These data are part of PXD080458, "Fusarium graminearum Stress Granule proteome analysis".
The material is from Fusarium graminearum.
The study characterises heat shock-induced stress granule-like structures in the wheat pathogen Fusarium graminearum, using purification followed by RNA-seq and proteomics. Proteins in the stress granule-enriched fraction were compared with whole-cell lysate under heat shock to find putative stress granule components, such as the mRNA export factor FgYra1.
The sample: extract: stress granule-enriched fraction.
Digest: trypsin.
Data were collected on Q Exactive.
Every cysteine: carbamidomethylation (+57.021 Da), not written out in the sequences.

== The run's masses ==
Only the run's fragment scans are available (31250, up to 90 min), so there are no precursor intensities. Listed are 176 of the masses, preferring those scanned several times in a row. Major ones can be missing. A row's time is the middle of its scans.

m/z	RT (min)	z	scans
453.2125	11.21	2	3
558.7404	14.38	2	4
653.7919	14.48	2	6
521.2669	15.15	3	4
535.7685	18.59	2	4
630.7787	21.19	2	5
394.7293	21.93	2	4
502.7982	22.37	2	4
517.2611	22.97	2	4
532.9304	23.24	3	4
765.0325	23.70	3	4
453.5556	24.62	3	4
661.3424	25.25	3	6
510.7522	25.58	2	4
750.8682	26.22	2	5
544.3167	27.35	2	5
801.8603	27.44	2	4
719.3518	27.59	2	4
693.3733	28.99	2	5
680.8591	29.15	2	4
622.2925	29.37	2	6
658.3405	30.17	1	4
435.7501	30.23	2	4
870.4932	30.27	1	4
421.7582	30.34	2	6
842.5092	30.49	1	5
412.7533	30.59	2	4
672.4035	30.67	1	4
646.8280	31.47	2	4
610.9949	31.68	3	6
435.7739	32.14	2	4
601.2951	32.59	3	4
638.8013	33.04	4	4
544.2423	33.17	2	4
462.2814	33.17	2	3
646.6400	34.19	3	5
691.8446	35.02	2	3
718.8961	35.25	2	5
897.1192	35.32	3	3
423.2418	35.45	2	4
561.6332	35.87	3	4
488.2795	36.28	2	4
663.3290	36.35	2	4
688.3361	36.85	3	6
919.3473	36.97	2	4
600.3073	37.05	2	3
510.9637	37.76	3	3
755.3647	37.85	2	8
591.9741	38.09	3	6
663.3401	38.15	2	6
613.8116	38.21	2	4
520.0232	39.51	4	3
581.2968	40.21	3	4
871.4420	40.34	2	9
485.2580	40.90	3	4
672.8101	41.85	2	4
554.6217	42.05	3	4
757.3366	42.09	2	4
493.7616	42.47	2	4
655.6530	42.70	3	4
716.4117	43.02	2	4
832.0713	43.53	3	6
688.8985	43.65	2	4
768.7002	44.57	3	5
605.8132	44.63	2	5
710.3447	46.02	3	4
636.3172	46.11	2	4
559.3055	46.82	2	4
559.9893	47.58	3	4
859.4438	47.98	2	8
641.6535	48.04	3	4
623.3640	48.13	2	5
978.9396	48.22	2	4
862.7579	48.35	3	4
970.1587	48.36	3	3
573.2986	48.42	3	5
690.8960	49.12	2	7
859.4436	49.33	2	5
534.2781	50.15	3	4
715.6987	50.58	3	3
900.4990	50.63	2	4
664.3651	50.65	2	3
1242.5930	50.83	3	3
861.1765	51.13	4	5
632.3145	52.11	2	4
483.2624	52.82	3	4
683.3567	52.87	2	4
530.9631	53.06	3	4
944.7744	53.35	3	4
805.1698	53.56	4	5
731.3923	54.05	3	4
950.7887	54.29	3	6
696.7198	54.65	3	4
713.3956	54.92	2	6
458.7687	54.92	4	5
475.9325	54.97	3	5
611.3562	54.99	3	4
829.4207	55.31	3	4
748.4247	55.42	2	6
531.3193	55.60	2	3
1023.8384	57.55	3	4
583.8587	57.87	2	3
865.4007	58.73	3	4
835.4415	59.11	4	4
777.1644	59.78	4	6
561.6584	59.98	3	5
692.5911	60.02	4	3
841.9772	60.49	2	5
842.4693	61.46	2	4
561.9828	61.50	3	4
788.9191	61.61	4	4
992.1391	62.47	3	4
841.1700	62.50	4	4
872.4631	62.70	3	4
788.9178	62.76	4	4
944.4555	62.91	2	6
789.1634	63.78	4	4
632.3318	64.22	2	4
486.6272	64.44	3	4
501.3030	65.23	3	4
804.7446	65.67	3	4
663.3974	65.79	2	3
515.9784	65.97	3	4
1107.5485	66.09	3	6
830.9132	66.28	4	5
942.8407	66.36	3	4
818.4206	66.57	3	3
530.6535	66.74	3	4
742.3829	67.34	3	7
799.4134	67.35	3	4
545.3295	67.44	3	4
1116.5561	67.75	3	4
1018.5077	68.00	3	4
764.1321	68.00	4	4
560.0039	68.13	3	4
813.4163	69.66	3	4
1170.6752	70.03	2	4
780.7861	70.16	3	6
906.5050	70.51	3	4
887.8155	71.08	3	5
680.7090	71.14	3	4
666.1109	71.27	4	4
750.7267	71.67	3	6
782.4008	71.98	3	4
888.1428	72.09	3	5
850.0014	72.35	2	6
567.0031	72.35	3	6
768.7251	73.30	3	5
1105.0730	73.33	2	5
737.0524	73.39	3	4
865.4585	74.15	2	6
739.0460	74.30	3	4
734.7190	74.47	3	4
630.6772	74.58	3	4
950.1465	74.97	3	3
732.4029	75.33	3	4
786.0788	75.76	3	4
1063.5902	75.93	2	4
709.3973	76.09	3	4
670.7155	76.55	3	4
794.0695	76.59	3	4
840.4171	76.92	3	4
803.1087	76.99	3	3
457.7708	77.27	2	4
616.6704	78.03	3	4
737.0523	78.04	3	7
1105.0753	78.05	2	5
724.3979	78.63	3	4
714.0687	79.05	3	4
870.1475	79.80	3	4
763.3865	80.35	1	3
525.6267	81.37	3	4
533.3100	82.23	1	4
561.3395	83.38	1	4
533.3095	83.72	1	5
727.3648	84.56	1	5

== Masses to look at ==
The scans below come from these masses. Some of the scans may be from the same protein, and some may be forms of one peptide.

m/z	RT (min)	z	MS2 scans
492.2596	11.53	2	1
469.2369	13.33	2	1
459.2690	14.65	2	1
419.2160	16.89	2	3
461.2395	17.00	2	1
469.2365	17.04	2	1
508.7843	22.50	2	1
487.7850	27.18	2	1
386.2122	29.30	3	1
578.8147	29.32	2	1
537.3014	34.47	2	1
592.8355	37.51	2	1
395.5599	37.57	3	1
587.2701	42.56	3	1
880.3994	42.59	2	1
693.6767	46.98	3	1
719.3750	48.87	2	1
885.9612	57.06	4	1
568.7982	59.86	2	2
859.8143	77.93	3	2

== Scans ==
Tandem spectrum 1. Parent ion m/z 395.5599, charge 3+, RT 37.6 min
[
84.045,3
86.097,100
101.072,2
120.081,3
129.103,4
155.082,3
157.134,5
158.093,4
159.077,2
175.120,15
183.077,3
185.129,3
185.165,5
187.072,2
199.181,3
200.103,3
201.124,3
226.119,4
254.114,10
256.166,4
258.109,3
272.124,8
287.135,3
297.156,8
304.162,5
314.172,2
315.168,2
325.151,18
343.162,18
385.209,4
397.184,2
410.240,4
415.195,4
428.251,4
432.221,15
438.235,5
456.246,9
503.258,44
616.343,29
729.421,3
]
Marked peaks:
175.120: y(1)
304.162: y(2)
432.221: y(3)
503.258: y(4)
616.343: y(5)
729.421: y(6)
272.124: b(3)
343.162: b(4)
456.246: b(5)
158.093: y(1)-NH3
287.135: y(2)-NH3
415.195: y(3)-NH3
183.077: b(2)-H2O
254.114: b(3)-H2O
325.151: b(4)-H2O
438.235: b(5)-H2O
315.168: a(4)
428.251: a(5)
157.134: int(AI-CO)
185.129: int(AI)
200.103: int(AQ)
256.166: int(AAI)
258.109: int(QE)
84.045: Imm-E-H2O
86.097: Imm-L/I
101.072: Imm-Q
Peptide matches:
  EAAAIILAQER, 99%
Source protein: Carbohydrate kinase PfkB domain-containing protein (FUG_LOCUS145566, A0A4U9F837, Gibberella zeae)

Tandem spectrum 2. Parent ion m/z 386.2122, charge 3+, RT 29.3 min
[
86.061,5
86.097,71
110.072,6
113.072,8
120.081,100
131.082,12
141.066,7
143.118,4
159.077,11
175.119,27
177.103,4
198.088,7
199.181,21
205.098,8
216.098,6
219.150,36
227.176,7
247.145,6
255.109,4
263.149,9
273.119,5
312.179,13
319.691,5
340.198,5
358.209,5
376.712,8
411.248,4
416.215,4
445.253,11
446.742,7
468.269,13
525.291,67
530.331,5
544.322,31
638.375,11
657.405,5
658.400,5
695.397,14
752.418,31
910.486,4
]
Marked peaks:
175.119: y(1)
312.179: y(2)
411.248: y(3)
468.269: y(4)
525.291: y(5)
263.149: y(5)++
638.375: y(6)
319.691: y(6)++
695.397: y(7)
752.418: y(8)
376.712: y(8)++
910.486: y(10)
247.145: b(2)
446.742: y(10)-H2O++
219.150: a(2)
131.082: int(GT-CO)
141.066: int(GT-H2O)
159.077: int(GT)
177.103: int(FG-CO)
198.088: int(GTG-H2O)
205.098: int(FG)
216.098: int(GTG)
273.119: int(GTGG)
86.097: Imm-L/I
110.072: Imm-H
120.081: Imm-F
Peptide matches:
  VFGTGGLGGVHR, 99%
Source protein: Carbohydrate kinase PfkB domain-containing protein (FUG_LOCUS145566, A0A4U9F837, Gibberella zeae)

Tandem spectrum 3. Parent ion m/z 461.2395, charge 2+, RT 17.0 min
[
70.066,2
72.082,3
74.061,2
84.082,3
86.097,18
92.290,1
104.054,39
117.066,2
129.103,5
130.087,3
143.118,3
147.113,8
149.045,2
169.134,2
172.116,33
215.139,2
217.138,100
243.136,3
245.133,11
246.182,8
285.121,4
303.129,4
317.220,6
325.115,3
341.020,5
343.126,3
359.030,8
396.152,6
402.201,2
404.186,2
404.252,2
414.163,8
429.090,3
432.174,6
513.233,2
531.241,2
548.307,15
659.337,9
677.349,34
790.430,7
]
Marked peaks:
147.113: y(1)
246.182: y(2)
317.220: y(3)
404.252: y(4)
548.307: y(6)
677.349: y(7)
790.430: y(8)
245.133: b(2)
129.103: y(1)-H2O
130.087: y(1)-NH3
659.337: y(7)-H2O
217.138: a(2)
215.139: int(IE-CO)
243.136: int(IE)
303.129: int(SGSA)
72.082: Imm-V
84.082: Imm-K-NH3
86.097: Imm-L/I
104.054: Imm-M
Peptide matches:
  MIESGSAVK, 99%
Source protein: Carbohydrate kinase PfkB domain-containing protein (FUG_LOCUS145566, A0A4U9F837, Gibberella zeae)

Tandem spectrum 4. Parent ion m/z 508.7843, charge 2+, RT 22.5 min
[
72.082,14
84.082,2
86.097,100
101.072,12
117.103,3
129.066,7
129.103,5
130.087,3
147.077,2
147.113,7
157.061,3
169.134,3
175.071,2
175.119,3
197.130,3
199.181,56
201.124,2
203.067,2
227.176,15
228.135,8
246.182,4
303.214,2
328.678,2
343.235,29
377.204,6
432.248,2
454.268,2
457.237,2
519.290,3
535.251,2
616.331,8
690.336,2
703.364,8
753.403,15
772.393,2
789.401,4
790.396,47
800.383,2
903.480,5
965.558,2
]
Marked peaks:
147.113: y(1)
246.182: y(2)
343.235: y(3)
616.331: y(6)
703.364: y(7)
790.396: y(8)
903.480: y(9)
227.176: b(2)
129.103: y(1)-H2O
130.087: y(1)-NH3
454.268: y(4)-H2O
772.393: y(8)-H2O
199.181: a(2)
147.077: int(SS-CO)
157.061: int(SS-H2O)
169.134: int(PV-CO)
175.071: int(SS)
197.130: int(PV)
201.124: int(LS)
72.082: Imm-V
84.082: Imm-K-NH3
86.097: Imm-L/I
Peptide matches:
  LLSSGSEPVK, 99%
Source protein: Carbohydrate kinase PfkB domain-containing protein (FUG_LOCUS145566, A0A4U9F837, Gibberella zeae)

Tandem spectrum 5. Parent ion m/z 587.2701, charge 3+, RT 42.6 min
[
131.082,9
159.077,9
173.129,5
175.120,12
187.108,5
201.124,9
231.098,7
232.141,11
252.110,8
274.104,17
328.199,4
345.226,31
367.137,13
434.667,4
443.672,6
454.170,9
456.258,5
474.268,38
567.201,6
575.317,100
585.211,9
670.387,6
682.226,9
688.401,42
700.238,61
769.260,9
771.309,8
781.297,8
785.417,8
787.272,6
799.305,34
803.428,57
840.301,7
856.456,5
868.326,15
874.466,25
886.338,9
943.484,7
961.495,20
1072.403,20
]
Marked peaks:
175.120: y(1)
232.141: y(2)
345.226: y(3)
474.268: y(4)
575.317: y(5)
688.401: y(6)
803.428: y(7)
874.466: y(8)
961.495: y(9)
252.110: b(3)
367.137: b(4)
454.170: b(5)
585.211: b(6)
700.238: b(7)
799.305: b(8)
886.338: b(9)
443.672: b(9)++
1072.403: b(11)
328.199: y(3)-NH3
456.258: y(4)-H2O
670.387: y(6)-H2O
785.417: y(7)-H2O
856.456: y(8)-H2O
943.484: y(9)-H2O
567.201: b(6)-H2O
682.226: b(7)-H2O
781.297: b(8)-H2O
868.326: b(9)-H2O
434.667: b(9)-H2O++
771.309: a(8)
131.082: int(SA-CO)
159.077: int(SA)
187.108: int(VS)
231.098: int(TE)
274.104: int(SAD)
Peptide matches:
  GGHDSMDVSADLTELGR, 99%
Source protein: Carbohydrate kinase PfkB domain-containing protein (FUG_LOCUS145566, A0A4U9F837, Gibberella zeae)

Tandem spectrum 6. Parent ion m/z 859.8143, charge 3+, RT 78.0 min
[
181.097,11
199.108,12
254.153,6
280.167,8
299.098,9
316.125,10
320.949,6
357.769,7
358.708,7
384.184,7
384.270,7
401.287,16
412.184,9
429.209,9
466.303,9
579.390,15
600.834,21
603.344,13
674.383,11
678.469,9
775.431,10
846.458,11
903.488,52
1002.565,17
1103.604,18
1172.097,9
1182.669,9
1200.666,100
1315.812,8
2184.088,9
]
Marked peaks:
401.287: y(3)
603.344: y(5)
674.383: y(6)
775.431: y(7)
903.488: y(9)
1002.565: y(10)
1103.604: y(11)
1200.666: y(12)
600.834: y(12)++
316.125: b(4)
429.209: b(5)
299.098: b(4)-NH3
412.184: b(5)-NH3
181.097: int(PT-H2O)
199.108: int(PT)
466.303: int(PAIIA)
579.390: int(PAIIAI)
Peptide matches:
  SNGGIPAIIAIVDGVPTVGATASDILR, 90%
Source protein: Carbohydrate kinase PfkB domain-containing protein (FUG_LOCUS145566, A0A4U9F837, Gibberella zeae)

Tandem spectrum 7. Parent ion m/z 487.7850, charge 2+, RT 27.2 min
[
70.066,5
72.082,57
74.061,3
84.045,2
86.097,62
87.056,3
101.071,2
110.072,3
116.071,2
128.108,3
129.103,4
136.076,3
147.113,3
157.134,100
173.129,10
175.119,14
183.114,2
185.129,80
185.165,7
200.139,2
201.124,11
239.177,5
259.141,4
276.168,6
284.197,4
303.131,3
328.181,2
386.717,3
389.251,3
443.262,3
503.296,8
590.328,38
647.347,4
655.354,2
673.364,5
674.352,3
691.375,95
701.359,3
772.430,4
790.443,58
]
Marked peaks:
175.119: y(1)
276.168: y(2)
389.251: y(3)
503.296: y(4)
590.328: y(5)
691.375: y(6)
790.443: y(7)
185.129: b(2)
284.197: b(3)
259.141: y(2)-NH3
673.364: y(6)-H2O
674.352: y(6)-NH3
772.430: y(7)-H2O
386.717: y(7)-H2O++
443.262: y(8)-H2O++
157.134: a(2)
173.129: int(VT-CO)
183.114: int(VT-H2O)
201.124: int(VT)
303.131: int(TSN)
72.082: Imm-V
74.061: Imm-T
86.097: Imm-L/I
87.056: Imm-N
Peptide matches:
  ALVTSNITR, 99%
Source protein: Carbohydrate kinase PfkB domain-containing protein (FUG_LOCUS145566, A0A4U9F837, Gibberella zeae)

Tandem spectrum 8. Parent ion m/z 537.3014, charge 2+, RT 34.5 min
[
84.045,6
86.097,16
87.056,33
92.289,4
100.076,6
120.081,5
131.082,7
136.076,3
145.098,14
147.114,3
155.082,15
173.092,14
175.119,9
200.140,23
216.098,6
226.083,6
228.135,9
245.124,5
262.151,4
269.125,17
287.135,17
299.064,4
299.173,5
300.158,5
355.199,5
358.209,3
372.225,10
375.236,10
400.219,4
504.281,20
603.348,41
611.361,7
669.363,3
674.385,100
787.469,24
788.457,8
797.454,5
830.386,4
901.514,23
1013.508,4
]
Marked peaks:
175.119: y(1)
262.151: y(2)
375.236: y(3)
504.281: y(4)
603.348: y(5)
674.385: y(6)
787.469: y(7)
901.514: y(8)
173.092: b(2)
287.135: b(3)
400.219: b(4)
245.124: y(2)-NH3
358.209: y(3)-NH3
155.082: b(2)-H2O
269.125: b(3)-H2O
145.098: a(2)
372.225: a(4)
200.140: int(NI-CO)
216.098: int(TN)
228.135: int(NI)
299.173: int(NIA)
300.158: int(AVE)
84.045: Imm-E-H2O
86.097: Imm-L/I
87.056: Imm-N
Peptide matches:
  ATNIAVELSR, 99%
Source protein: Carbohydrate kinase PfkB domain-containing protein (FUG_LOCUS145566, A0A4U9F837, Gibberella zeae)

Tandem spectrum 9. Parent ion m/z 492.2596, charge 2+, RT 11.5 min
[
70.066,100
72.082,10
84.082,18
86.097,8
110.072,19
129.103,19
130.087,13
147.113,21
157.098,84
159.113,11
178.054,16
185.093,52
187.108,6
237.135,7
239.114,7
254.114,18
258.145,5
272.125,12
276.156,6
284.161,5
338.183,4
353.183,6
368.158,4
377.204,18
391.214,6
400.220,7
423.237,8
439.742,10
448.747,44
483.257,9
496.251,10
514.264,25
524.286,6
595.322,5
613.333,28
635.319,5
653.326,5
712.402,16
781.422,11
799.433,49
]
Marked peaks:
147.113: y(1)
276.156: y(2)
377.204: y(3)
514.264: y(4)
613.333: y(5)
712.402: y(6)
799.433: y(7)
400.220: y(7)++
448.747: y(8)++
185.093: b(2)
272.125: b(3)
129.103: y(1)-H2O
130.087: y(1)-NH3
258.145: y(2)-H2O
496.251: y(4)-H2O
595.322: y(5)-H2O
781.422: y(7)-H2O
391.214: y(7)-H2O++
439.742: y(8)-H2O++
254.114: b(3)-H2O
353.183: b(4)-H2O
157.098: a(2)
483.257: p-H2O++
159.113: int(SV-CO)
187.108: int(SV)
237.135: int(VH)
239.114: int(HT)
284.161: int(PSV)
338.183: int(VHT)
368.158: int(HTE)
423.237: int(SVVH)
70.066: Imm-P
72.082: Imm-V
84.082: Imm-K-NH3
110.072: Imm-H
Peptide matches:
  SPSVVHTEK, 99%
Source protein: Carbohydrate kinase PfkB domain-containing protein (FUG_LOCUS145566, A0A4U9F837, Gibberella zeae)

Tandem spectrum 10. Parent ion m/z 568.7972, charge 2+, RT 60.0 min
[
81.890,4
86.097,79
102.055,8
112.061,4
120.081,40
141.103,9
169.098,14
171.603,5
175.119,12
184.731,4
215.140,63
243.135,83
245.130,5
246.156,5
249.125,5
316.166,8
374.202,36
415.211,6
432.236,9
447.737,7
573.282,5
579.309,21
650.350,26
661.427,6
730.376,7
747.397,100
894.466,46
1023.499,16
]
Marked peaks:
175.119: y(1)
246.156: y(2)
432.236: y(3)
579.309: y(4)
650.350: y(5)
747.397: y(6)
374.202: y(6)++
894.466: y(7)
447.737: y(7)++
1023.499: y(8)
243.135: b(2)
415.211: y(3)-NH3
730.376: y(6)-NH3
215.140: a(2)
141.103: int(PA-CO)
169.098: int(PA)
245.130: int(FP)
316.166: int(FPA)
573.282: int(PAFWA)
86.097: Imm-L/I
102.055: Imm-E
120.081: Imm-F
Peptide matches:
  IEFPAFWAR, 99%
Source protein: Carbohydrate kinase PfkB domain-containing protein (FUG_LOCUS145566, A0A4U9F837, Gibberella zeae)

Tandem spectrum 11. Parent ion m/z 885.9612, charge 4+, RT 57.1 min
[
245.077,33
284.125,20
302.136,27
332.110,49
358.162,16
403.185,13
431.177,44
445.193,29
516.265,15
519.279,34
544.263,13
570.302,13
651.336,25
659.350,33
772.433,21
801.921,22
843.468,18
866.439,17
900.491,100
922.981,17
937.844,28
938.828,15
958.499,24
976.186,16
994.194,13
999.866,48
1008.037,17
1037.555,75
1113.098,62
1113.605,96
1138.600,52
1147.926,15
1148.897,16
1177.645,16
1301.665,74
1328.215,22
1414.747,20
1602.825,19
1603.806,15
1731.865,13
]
Marked peaks:
659.350: y(6)
772.433: y(7)
843.468: y(8)
900.491: y(9)
1037.555: y(10)
519.279: y(10)++
1138.600: y(11)
1301.665: y(12)
651.336: y(12)++
1414.747: y(13)
1602.825: y(15)
801.921: y(15)++
1731.865: y(16)
866.439: y(16)++
922.981: y(17)++
958.499: y(18)++
1008.037: y(19)++
1113.098: y(21)++
1328.215: y(25)++
937.844: y(27)+++
976.186: y(28)+++
999.866: y(29)+++
1147.926: y(33)+++
302.136: b(3)
431.177: b(4)
544.263: b(5)
284.125: b(3)-H2O
403.185: a(4)
516.265: a(5)
245.077: int(DE)
332.110: int(SDE)
358.162: int(DEI)
445.193: int(SDEI)
1113.605: y(21)++ isotope
Peptide matches:
  VSDEIADGVSTNKPIVALESTIYTHGALGNELAR, 99%
Source protein: Carbohydrate kinase PfkB domain-containing protein (FUG_LOCUS145566, A0A4U9F837, Gibberella zeae)

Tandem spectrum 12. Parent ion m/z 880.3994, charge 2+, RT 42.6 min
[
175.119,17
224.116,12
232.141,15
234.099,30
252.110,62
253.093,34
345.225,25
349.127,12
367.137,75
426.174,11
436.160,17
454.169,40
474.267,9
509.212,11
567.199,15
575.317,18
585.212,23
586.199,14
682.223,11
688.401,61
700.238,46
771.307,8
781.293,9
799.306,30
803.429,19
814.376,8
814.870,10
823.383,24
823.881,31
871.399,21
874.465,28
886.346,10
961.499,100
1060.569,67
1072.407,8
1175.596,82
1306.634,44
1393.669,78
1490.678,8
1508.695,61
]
Same neutral mass as scan 5, at another charge and at about the same time. The peaks in common include scan 5's y(2), y(3), y(4), y(5), y(6), y(7), y(8) and y(9).
Marked peaks:
175.119: y(1)
232.141: y(2)
345.225: y(3)
474.267: y(4)
575.317: y(5)
688.401: y(6)
803.429: y(7)
874.465: y(8)
961.499: y(9)
1060.569: y(10)
1175.596: y(11)
1306.634: y(12)
1393.669: y(13)
1508.695: y(14)
823.383: y(15)++
252.110: b(3)
367.137: b(4)
454.169: b(5)
585.212: b(6)
700.238: b(7)
799.306: b(8)
886.346: b(9)
1072.407: b(11)
1490.678: y(14)-H2O
814.376: y(15)-H2O++
814.870: y(15)-NH3++
234.099: b(3)-H2O
349.127: b(4)-H2O
436.160: b(5)-H2O
567.199: b(6)-H2O
682.223: b(7)-H2O
781.293: b(8)-H2O
224.116: a(3)
426.174: a(5)
771.307: a(8)
871.399: p-H2O++
253.093: int(HD)
823.881: y(15)++ isotope
Peptide matches:
  GGHDSMDVSADLTELGR, 99%
Source protein: Carbohydrate kinase PfkB domain-containing protein (FUG_LOCUS145566, A0A4U9F837, Gibberella zeae)

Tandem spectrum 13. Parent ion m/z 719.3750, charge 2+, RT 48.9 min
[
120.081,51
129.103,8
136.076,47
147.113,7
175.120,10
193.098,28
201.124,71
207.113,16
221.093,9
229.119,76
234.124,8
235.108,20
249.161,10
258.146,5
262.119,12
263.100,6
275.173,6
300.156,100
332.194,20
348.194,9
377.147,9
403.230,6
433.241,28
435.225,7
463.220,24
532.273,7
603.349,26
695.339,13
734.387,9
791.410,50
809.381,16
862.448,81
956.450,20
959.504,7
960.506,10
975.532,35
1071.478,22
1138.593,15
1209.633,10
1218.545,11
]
Marked peaks:
147.113: y(1)
275.173: y(2)
332.194: y(3)
433.241: y(4)
603.349: y(6)
734.387: y(7)
791.410: y(8)
862.448: y(9)
975.532: y(10)
1138.593: y(11)
1209.633: y(12)
229.119: b(2)
300.156: b(3)
463.220: b(4)
129.103: y(1)-H2O
258.146: y(2)-NH3
201.124: a(2)
435.225: a(4)
207.113: int(AY-CO)
235.108: int(AY)
348.194: int(IAY)
136.076: Imm-Y
Peptide matches:
  DIAYIAGMGLTGQK, 99%
Source protein: Carbohydrate kinase PfkB domain-containing protein (FUG_LOCUS145566, A0A4U9F837, Gibberella zeae)
Another precursor seems to contribute: GYFDFNYEVER, 2+, precursor 719.82. Ions: y(1) 175.120, b(2) 221.093, y(3) 403.230, y(4) 532.273, y(5) 695.339, y(6) 809.381, y(7) 956.450, y(8) 1071.478, y(9) 1218.545

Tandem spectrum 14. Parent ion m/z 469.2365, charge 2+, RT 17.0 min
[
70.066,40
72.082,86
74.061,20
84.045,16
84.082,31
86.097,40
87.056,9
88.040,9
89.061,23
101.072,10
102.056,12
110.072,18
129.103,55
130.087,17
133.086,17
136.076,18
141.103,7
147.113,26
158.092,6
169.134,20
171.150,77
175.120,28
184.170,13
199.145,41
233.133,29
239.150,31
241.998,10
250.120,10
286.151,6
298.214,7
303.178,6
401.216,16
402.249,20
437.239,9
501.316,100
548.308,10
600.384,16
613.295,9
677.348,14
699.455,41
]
Relative to scan 3, the neutral mass is about 15.99 Da heavier. The peaks in common include that scan's y(1), y(6) and y(7).
Marked peaks:
147.113: y(1)
548.308: y(6)
677.348: y(7)
129.103: y(1)-H2O
130.087: y(1)-NH3
233.133: a(2)
437.239: p-CH4SO++
72.082: Imm-V
84.045: Imm-E-H2O
84.082: Imm-K-NH3
86.097: Imm-L/I
102.056: Imm-E
Peptide matches:
  M[Oxidation]IESGSAVK, 90%
Source protein: Carbohydrate kinase PfkB domain-containing protein (FUG_LOCUS145566, A0A4U9F837, Gibberella zeae)

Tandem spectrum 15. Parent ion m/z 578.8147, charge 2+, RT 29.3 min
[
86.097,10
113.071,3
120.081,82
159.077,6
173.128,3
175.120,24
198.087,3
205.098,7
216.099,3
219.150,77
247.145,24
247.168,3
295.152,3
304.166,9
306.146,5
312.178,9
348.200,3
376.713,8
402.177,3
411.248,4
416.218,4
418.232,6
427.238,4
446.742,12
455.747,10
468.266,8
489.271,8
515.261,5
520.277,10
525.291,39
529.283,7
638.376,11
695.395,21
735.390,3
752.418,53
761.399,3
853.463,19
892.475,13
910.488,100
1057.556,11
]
Same neutral mass as scan 2, in a different charge state and at about the same time. Recurring here: that scan's y(3), y(4), y(5), y(6), y(7), y(8), y(8)++ and y(10).
Marked peaks:
175.120: y(1)
312.178: y(2)
411.248: y(3)
468.266: y(4)
525.291: y(5)
638.376: y(6)
695.395: y(7)
348.200: y(7)++
752.418: y(8)
376.713: y(8)++
853.463: y(9)
427.238: y(9)++
910.488: y(10)
455.747: y(10)++
1057.556: y(11)
529.283: y(11)++
247.145: b(2)
304.166: b(3)
295.152: y(2)-NH3
735.390: y(8)-NH3
418.232: y(9)-H2O++
892.475: y(10)-H2O
446.742: y(10)-H2O++
520.277: y(11)-H2O++
219.150: a(2)
159.077: int(GT)
198.087: int(GTG-H2O)
205.098: int(FG)
216.099: int(GTG)
306.146: int(FGT)
86.097: Imm-L/I
120.081: Imm-F
Peptide matches:
  VFGTGGLGGVHR, 99%
Source protein: Carbohydrate kinase PfkB domain-containing protein (FUG_LOCUS145566, A0A4U9F837, Gibberella zeae)

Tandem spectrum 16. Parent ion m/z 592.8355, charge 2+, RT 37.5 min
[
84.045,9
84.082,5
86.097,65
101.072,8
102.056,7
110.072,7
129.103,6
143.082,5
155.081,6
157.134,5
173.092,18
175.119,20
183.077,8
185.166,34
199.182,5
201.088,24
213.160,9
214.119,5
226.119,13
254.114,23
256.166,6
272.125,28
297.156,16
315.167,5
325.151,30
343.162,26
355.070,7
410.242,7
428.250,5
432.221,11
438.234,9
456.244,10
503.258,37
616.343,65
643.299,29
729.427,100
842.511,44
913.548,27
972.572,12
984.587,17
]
Same neutral mass as scan 1, at another charge and at about the same time. Recurring here: scan 1's b(3), b(4), b(5), y(1), y(3), y(4), y(5) and y(6).
Marked peaks:
175.119: y(1)
432.221: y(3)
503.258: y(4)
616.343: y(5)
729.427: y(6)
842.511: y(7)
913.548: y(8)
984.587: y(9)
201.088: b(2)
272.125: b(3)
343.162: b(4)
456.244: b(5)
183.077: b(2)-H2O
254.114: b(3)-H2O
325.151: b(4)-H2O
438.234: b(5)-H2O
102.056: a(1)
173.092: a(2)
315.167: a(4)
428.250: a(5)
143.082: int(AA)
214.119: int(AAA)
256.166: int(AAI)
84.045: Imm-E-H2O
86.097: Imm-L/I
101.072: Imm-Q
Peptide matches:
  EAAAIILAQER, 99%
Source protein: Carbohydrate kinase PfkB domain-containing protein (FUG_LOCUS145566, A0A4U9F837, Gibberella zeae)

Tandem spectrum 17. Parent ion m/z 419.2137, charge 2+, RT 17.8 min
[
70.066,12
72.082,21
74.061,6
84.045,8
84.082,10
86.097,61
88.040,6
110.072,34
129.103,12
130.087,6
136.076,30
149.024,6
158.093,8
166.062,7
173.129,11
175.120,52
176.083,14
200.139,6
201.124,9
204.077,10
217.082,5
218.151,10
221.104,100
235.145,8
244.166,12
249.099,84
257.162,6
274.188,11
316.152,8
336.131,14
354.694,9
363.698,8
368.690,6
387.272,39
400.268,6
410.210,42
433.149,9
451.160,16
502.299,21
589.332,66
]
Marked peaks:
175.120: y(1)
274.188: y(2)
387.272: y(3)
502.299: y(4)
589.332: y(5)
363.698: y(6)++
249.099: b(2)
336.131: b(3)
451.160: b(4)
158.093: y(1)-NH3
257.162: y(2)-NH3
354.694: y(6)-H2O++
433.149: b(4)-H2O
84.045: a(1)
221.104: a(2)
410.210: p-H2O++
316.152: int(SDL)
72.082: Imm-V
86.097: Imm-L/I
88.040: Imm-D
110.072: Imm-H
Peptide matches:
  [Gln->pyro-Glu]-QHSDLVR, 99%
Source protein: Carbohydrate kinase PfkB domain-containing protein (FUG_LOCUS145566, A0A4U9F837, Gibberella zeae)

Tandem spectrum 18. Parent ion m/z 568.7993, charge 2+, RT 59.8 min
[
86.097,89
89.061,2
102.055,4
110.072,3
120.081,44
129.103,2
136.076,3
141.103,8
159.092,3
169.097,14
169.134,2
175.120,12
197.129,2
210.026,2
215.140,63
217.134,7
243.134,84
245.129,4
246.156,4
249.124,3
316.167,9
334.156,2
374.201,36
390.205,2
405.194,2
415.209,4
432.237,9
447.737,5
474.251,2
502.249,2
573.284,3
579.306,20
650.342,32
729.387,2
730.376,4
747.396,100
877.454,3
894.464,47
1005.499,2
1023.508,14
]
Same precursor as scan 10 and at about the same time. Recurring here: that scan's y(3), y(4), y(5), y(6), y(6)++, y(7), y(7)++ and y(8).
Marked peaks:
175.120: y(1)
246.156: y(2)
432.237: y(3)
579.306: y(4)
650.342: y(5)
747.396: y(6)
374.201: y(6)++
894.464: y(7)
447.737: y(7)++
1023.508: y(8)
243.134: b(2)
390.205: b(3)
415.209: y(3)-NH3
730.376: y(6)-NH3
1005.499: y(8)-H2O
215.140: a(2)
141.103: int(PA-CO)
169.097: int(PA)
217.134: int(FP-CO)
245.129: int(FP)
316.167: int(FPA)
334.156: int(FW)
405.194: int(AFW)
502.249: int(PAFW)
573.284: int(PAFWA)
86.097: Imm-L/I
102.055: Imm-E
120.081: Imm-F
159.092: Imm-W
Peptide matches:
  IEFPAFWAR, 99%
Source protein: Carbohydrate kinase PfkB domain-containing protein (FUG_LOCUS145566, A0A4U9F837, Gibberella zeae)

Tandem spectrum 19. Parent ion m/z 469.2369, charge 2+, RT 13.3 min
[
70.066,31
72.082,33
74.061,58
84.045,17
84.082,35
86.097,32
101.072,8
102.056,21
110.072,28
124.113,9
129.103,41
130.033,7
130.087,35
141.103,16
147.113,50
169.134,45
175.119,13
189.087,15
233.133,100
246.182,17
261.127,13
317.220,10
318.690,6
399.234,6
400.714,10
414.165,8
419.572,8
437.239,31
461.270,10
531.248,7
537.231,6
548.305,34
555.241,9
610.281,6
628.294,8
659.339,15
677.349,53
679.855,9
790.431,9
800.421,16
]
Same precursor as scan 14, but 4 min earlier. Recurring here: scan 14's y(1), y(6) and y(7).
Marked peaks:
147.113: y(1)
246.182: y(2)
317.220: y(3)
461.270: y(5)
548.305: y(6)
677.349: y(7)
790.431: y(8)
261.127: b(2)
129.103: y(1)-H2O
130.087: y(1)-NH3
659.339: y(7)-H2O
628.294: b(7)-CH4SO
233.133: a(2)
437.239: p-CH4SO++
72.082: Imm-V
84.045: Imm-E-H2O
84.082: Imm-K-NH3
86.097: Imm-L/I
102.056: Imm-E
Peptide matches:
  M[Oxidation]IESGSAVK, 99%
Source protein: Carbohydrate kinase PfkB domain-containing protein (FUG_LOCUS145566, A0A4U9F837, Gibberella zeae)

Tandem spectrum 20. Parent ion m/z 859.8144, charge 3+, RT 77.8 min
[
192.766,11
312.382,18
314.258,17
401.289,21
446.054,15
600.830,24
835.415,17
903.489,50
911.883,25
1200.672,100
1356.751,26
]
The same precursor as scan 6 and at about the same time. The peaks in common include that scan's y(3), y(9), y(12) and y(12)++.
Marked peaks:
401.289: y(3)
903.489: y(9)
1200.672: y(12)
600.830: y(12)++
1356.751: y(14)
Peptide matches:
  SNGGIPAIIAIVDGVPTVGATASDILR, 60%
Source protein: Carbohydrate kinase PfkB domain-containing protein (FUG_LOCUS145566, A0A4U9F837, Gibberella zeae), if the peptide is right

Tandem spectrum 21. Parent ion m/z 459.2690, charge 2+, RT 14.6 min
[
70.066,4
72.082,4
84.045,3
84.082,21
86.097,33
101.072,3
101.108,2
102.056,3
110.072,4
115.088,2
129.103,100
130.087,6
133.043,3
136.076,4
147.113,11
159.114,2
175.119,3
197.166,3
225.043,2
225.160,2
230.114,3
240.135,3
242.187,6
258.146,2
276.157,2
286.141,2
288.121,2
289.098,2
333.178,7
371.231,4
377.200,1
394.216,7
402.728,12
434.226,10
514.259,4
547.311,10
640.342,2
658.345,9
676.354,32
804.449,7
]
Marked peaks:
147.113: y(1)
276.157: y(2)
333.178: y(3)
434.226: y(4)
547.311: y(5)
676.354: y(6)
804.449: y(7)
402.728: y(7)++
242.187: b(2)
371.231: b(3)
129.103: y(1)-H2O
130.087: y(1)-NH3
258.146: y(2)-H2O
658.345: y(6)-H2O
394.216: y(7)-NH3++
225.160: b(2)-NH3
288.121: int(TGE)
84.045: Imm-E-H2O
84.082: Imm-K-NH3
86.097: Imm-L/I
101.108: Imm-K
102.056: Imm-E
Peptide matches:
  LKELTGEK, 99%
Source protein: Carbohydrate kinase PfkB domain-containing protein (FUG_LOCUS145566, A0A4U9F837, Gibberella zeae)

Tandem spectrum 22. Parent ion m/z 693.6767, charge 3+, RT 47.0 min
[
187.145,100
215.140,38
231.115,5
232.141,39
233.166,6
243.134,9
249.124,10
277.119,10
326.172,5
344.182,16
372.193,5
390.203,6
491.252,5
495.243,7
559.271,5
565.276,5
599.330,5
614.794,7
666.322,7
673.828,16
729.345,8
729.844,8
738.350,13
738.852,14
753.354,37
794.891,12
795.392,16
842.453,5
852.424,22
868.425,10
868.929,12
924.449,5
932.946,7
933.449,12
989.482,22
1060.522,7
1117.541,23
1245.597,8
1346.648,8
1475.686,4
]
Marked peaks:
232.141: y(2)
565.276: y(5)
666.322: y(6)
753.354: y(7)
852.424: y(8)
989.482: y(9)
495.243: y(9)++
1060.522: y(10)
1117.541: y(11)
559.271: y(11)++
1245.597: y(12)
1346.648: y(13)
673.828: y(13)++
1475.686: y(14)
738.350: y(14)++
794.891: y(15)++
868.425: y(16)++
932.946: y(17)++
215.140: b(2)
344.182: b(3)
491.252: b(4)
924.449: b(17)++
614.794: y(12)-NH3++
729.345: y(14)-H2O++
326.172: b(3)-H2O
187.145: a(2)
231.115: int(TF-H2O)
243.134: int(LE)
249.124: int(TF)
277.119: int(EF)
372.193: int(LEF-H2O)
390.203: int(LEF)
729.844: y(14)-H2O++ isotope
738.852: y(14)++ isotope
795.392: y(15)++ isotope
868.929: y(16)++ isotope
933.449: y(17)++ isotope
Peptide matches:
  TLEFLETQGAHVSTFADGR, 99%
Source protein: Carbohydrate kinase PfkB domain-containing protein (FUG_LOCUS145566, A0A4U9F837, Gibberella zeae)

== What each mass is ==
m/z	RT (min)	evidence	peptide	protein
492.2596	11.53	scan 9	SPSVVHTEK	Carbohydrate kinase PfkB domain-containing protein (A0A4U9F837)
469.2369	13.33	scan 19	M[Oxidation]IESGSAVK	Carbohydrate kinase PfkB domain-containing protein (A0A4U9F837)
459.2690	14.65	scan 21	LKELTGEK	Carbohydrate kinase PfkB domain-containing protein (A0A4U9F837)
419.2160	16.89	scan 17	[Gln->pyro-Glu]-QHSDLVR	Carbohydrate kinase PfkB domain-containing protein (A0A4U9F837)
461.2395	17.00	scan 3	MIESGSAVK	Carbohydrate kinase PfkB domain-containing protein (A0A4U9F837)
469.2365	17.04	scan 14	M[Oxidation]IESGSAVK	Carbohydrate kinase PfkB domain-containing protein (A0A4U9F837)
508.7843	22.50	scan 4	LLSSGSEPVK	Carbohydrate kinase PfkB domain-containing protein (A0A4U9F837)
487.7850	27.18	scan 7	ALVTSNITR	Carbohydrate kinase PfkB domain-containing protein (A0A4U9F837)
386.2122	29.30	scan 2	VFGTGGLGGVHR	Carbohydrate kinase PfkB domain-containing protein (A0A4U9F837)
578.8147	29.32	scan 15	VFGTGGLGGVHR	Carbohydrate kinase PfkB domain-containing protein (A0A4U9F837)
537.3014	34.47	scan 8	ATNIAVELSR	Carbohydrate kinase PfkB domain-containing protein (A0A4U9F837)
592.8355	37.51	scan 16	EAAAIILAQER	Carbohydrate kinase PfkB domain-containing protein (A0A4U9F837)
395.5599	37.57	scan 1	EAAAIILAQER	Carbohydrate kinase PfkB domain-containing protein (A0A4U9F837)
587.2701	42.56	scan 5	GGHDSMDVSADLTELGR	Carbohydrate kinase PfkB domain-containing protein (A0A4U9F837)
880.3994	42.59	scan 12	GGHDSMDVSADLTELGR	Carbohydrate kinase PfkB domain-containing protein (A0A4U9F837)
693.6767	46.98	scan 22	TLEFLETQGAHVSTFADGR	Carbohydrate kinase PfkB domain-containing protein (A0A4U9F837)
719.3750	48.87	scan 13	DIAYIAGMGLTGQK	Carbohydrate kinase PfkB domain-containing protein (A0A4U9F837)
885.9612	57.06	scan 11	VSDEIADGVSTNKPIVALESTIYTHGALGNELAR	Carbohydrate kinase PfkB domain-containing protein (A0A4U9F837)
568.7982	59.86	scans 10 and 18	IEFPAFWAR	Carbohydrate kinase PfkB domain-containing protein (A0A4U9F837)
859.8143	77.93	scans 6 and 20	SNGGIPAIIAIVDGVPTVGATASDILR	Carbohydrate kinase PfkB domain-containing protein (A0A4U9F837)

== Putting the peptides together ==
- Scans 1, 2, 3, 4, 5, 6, 7, 8, 9, 10, 11, 12, 13, 14, 15, 16, 17, 18, 19, 21 and 22: 15 peptides of Carbohydrate kinase PfkB domain-containing protein (FUG_LOCUS145566, A0A4U9F837, Gibberella zeae). These scans cover residues 47-123, 128-141, 162-190, 209-227, 231-239, 245-264, 317-324 and 331-359 of its 780 residues. Scan 20 may belong here too.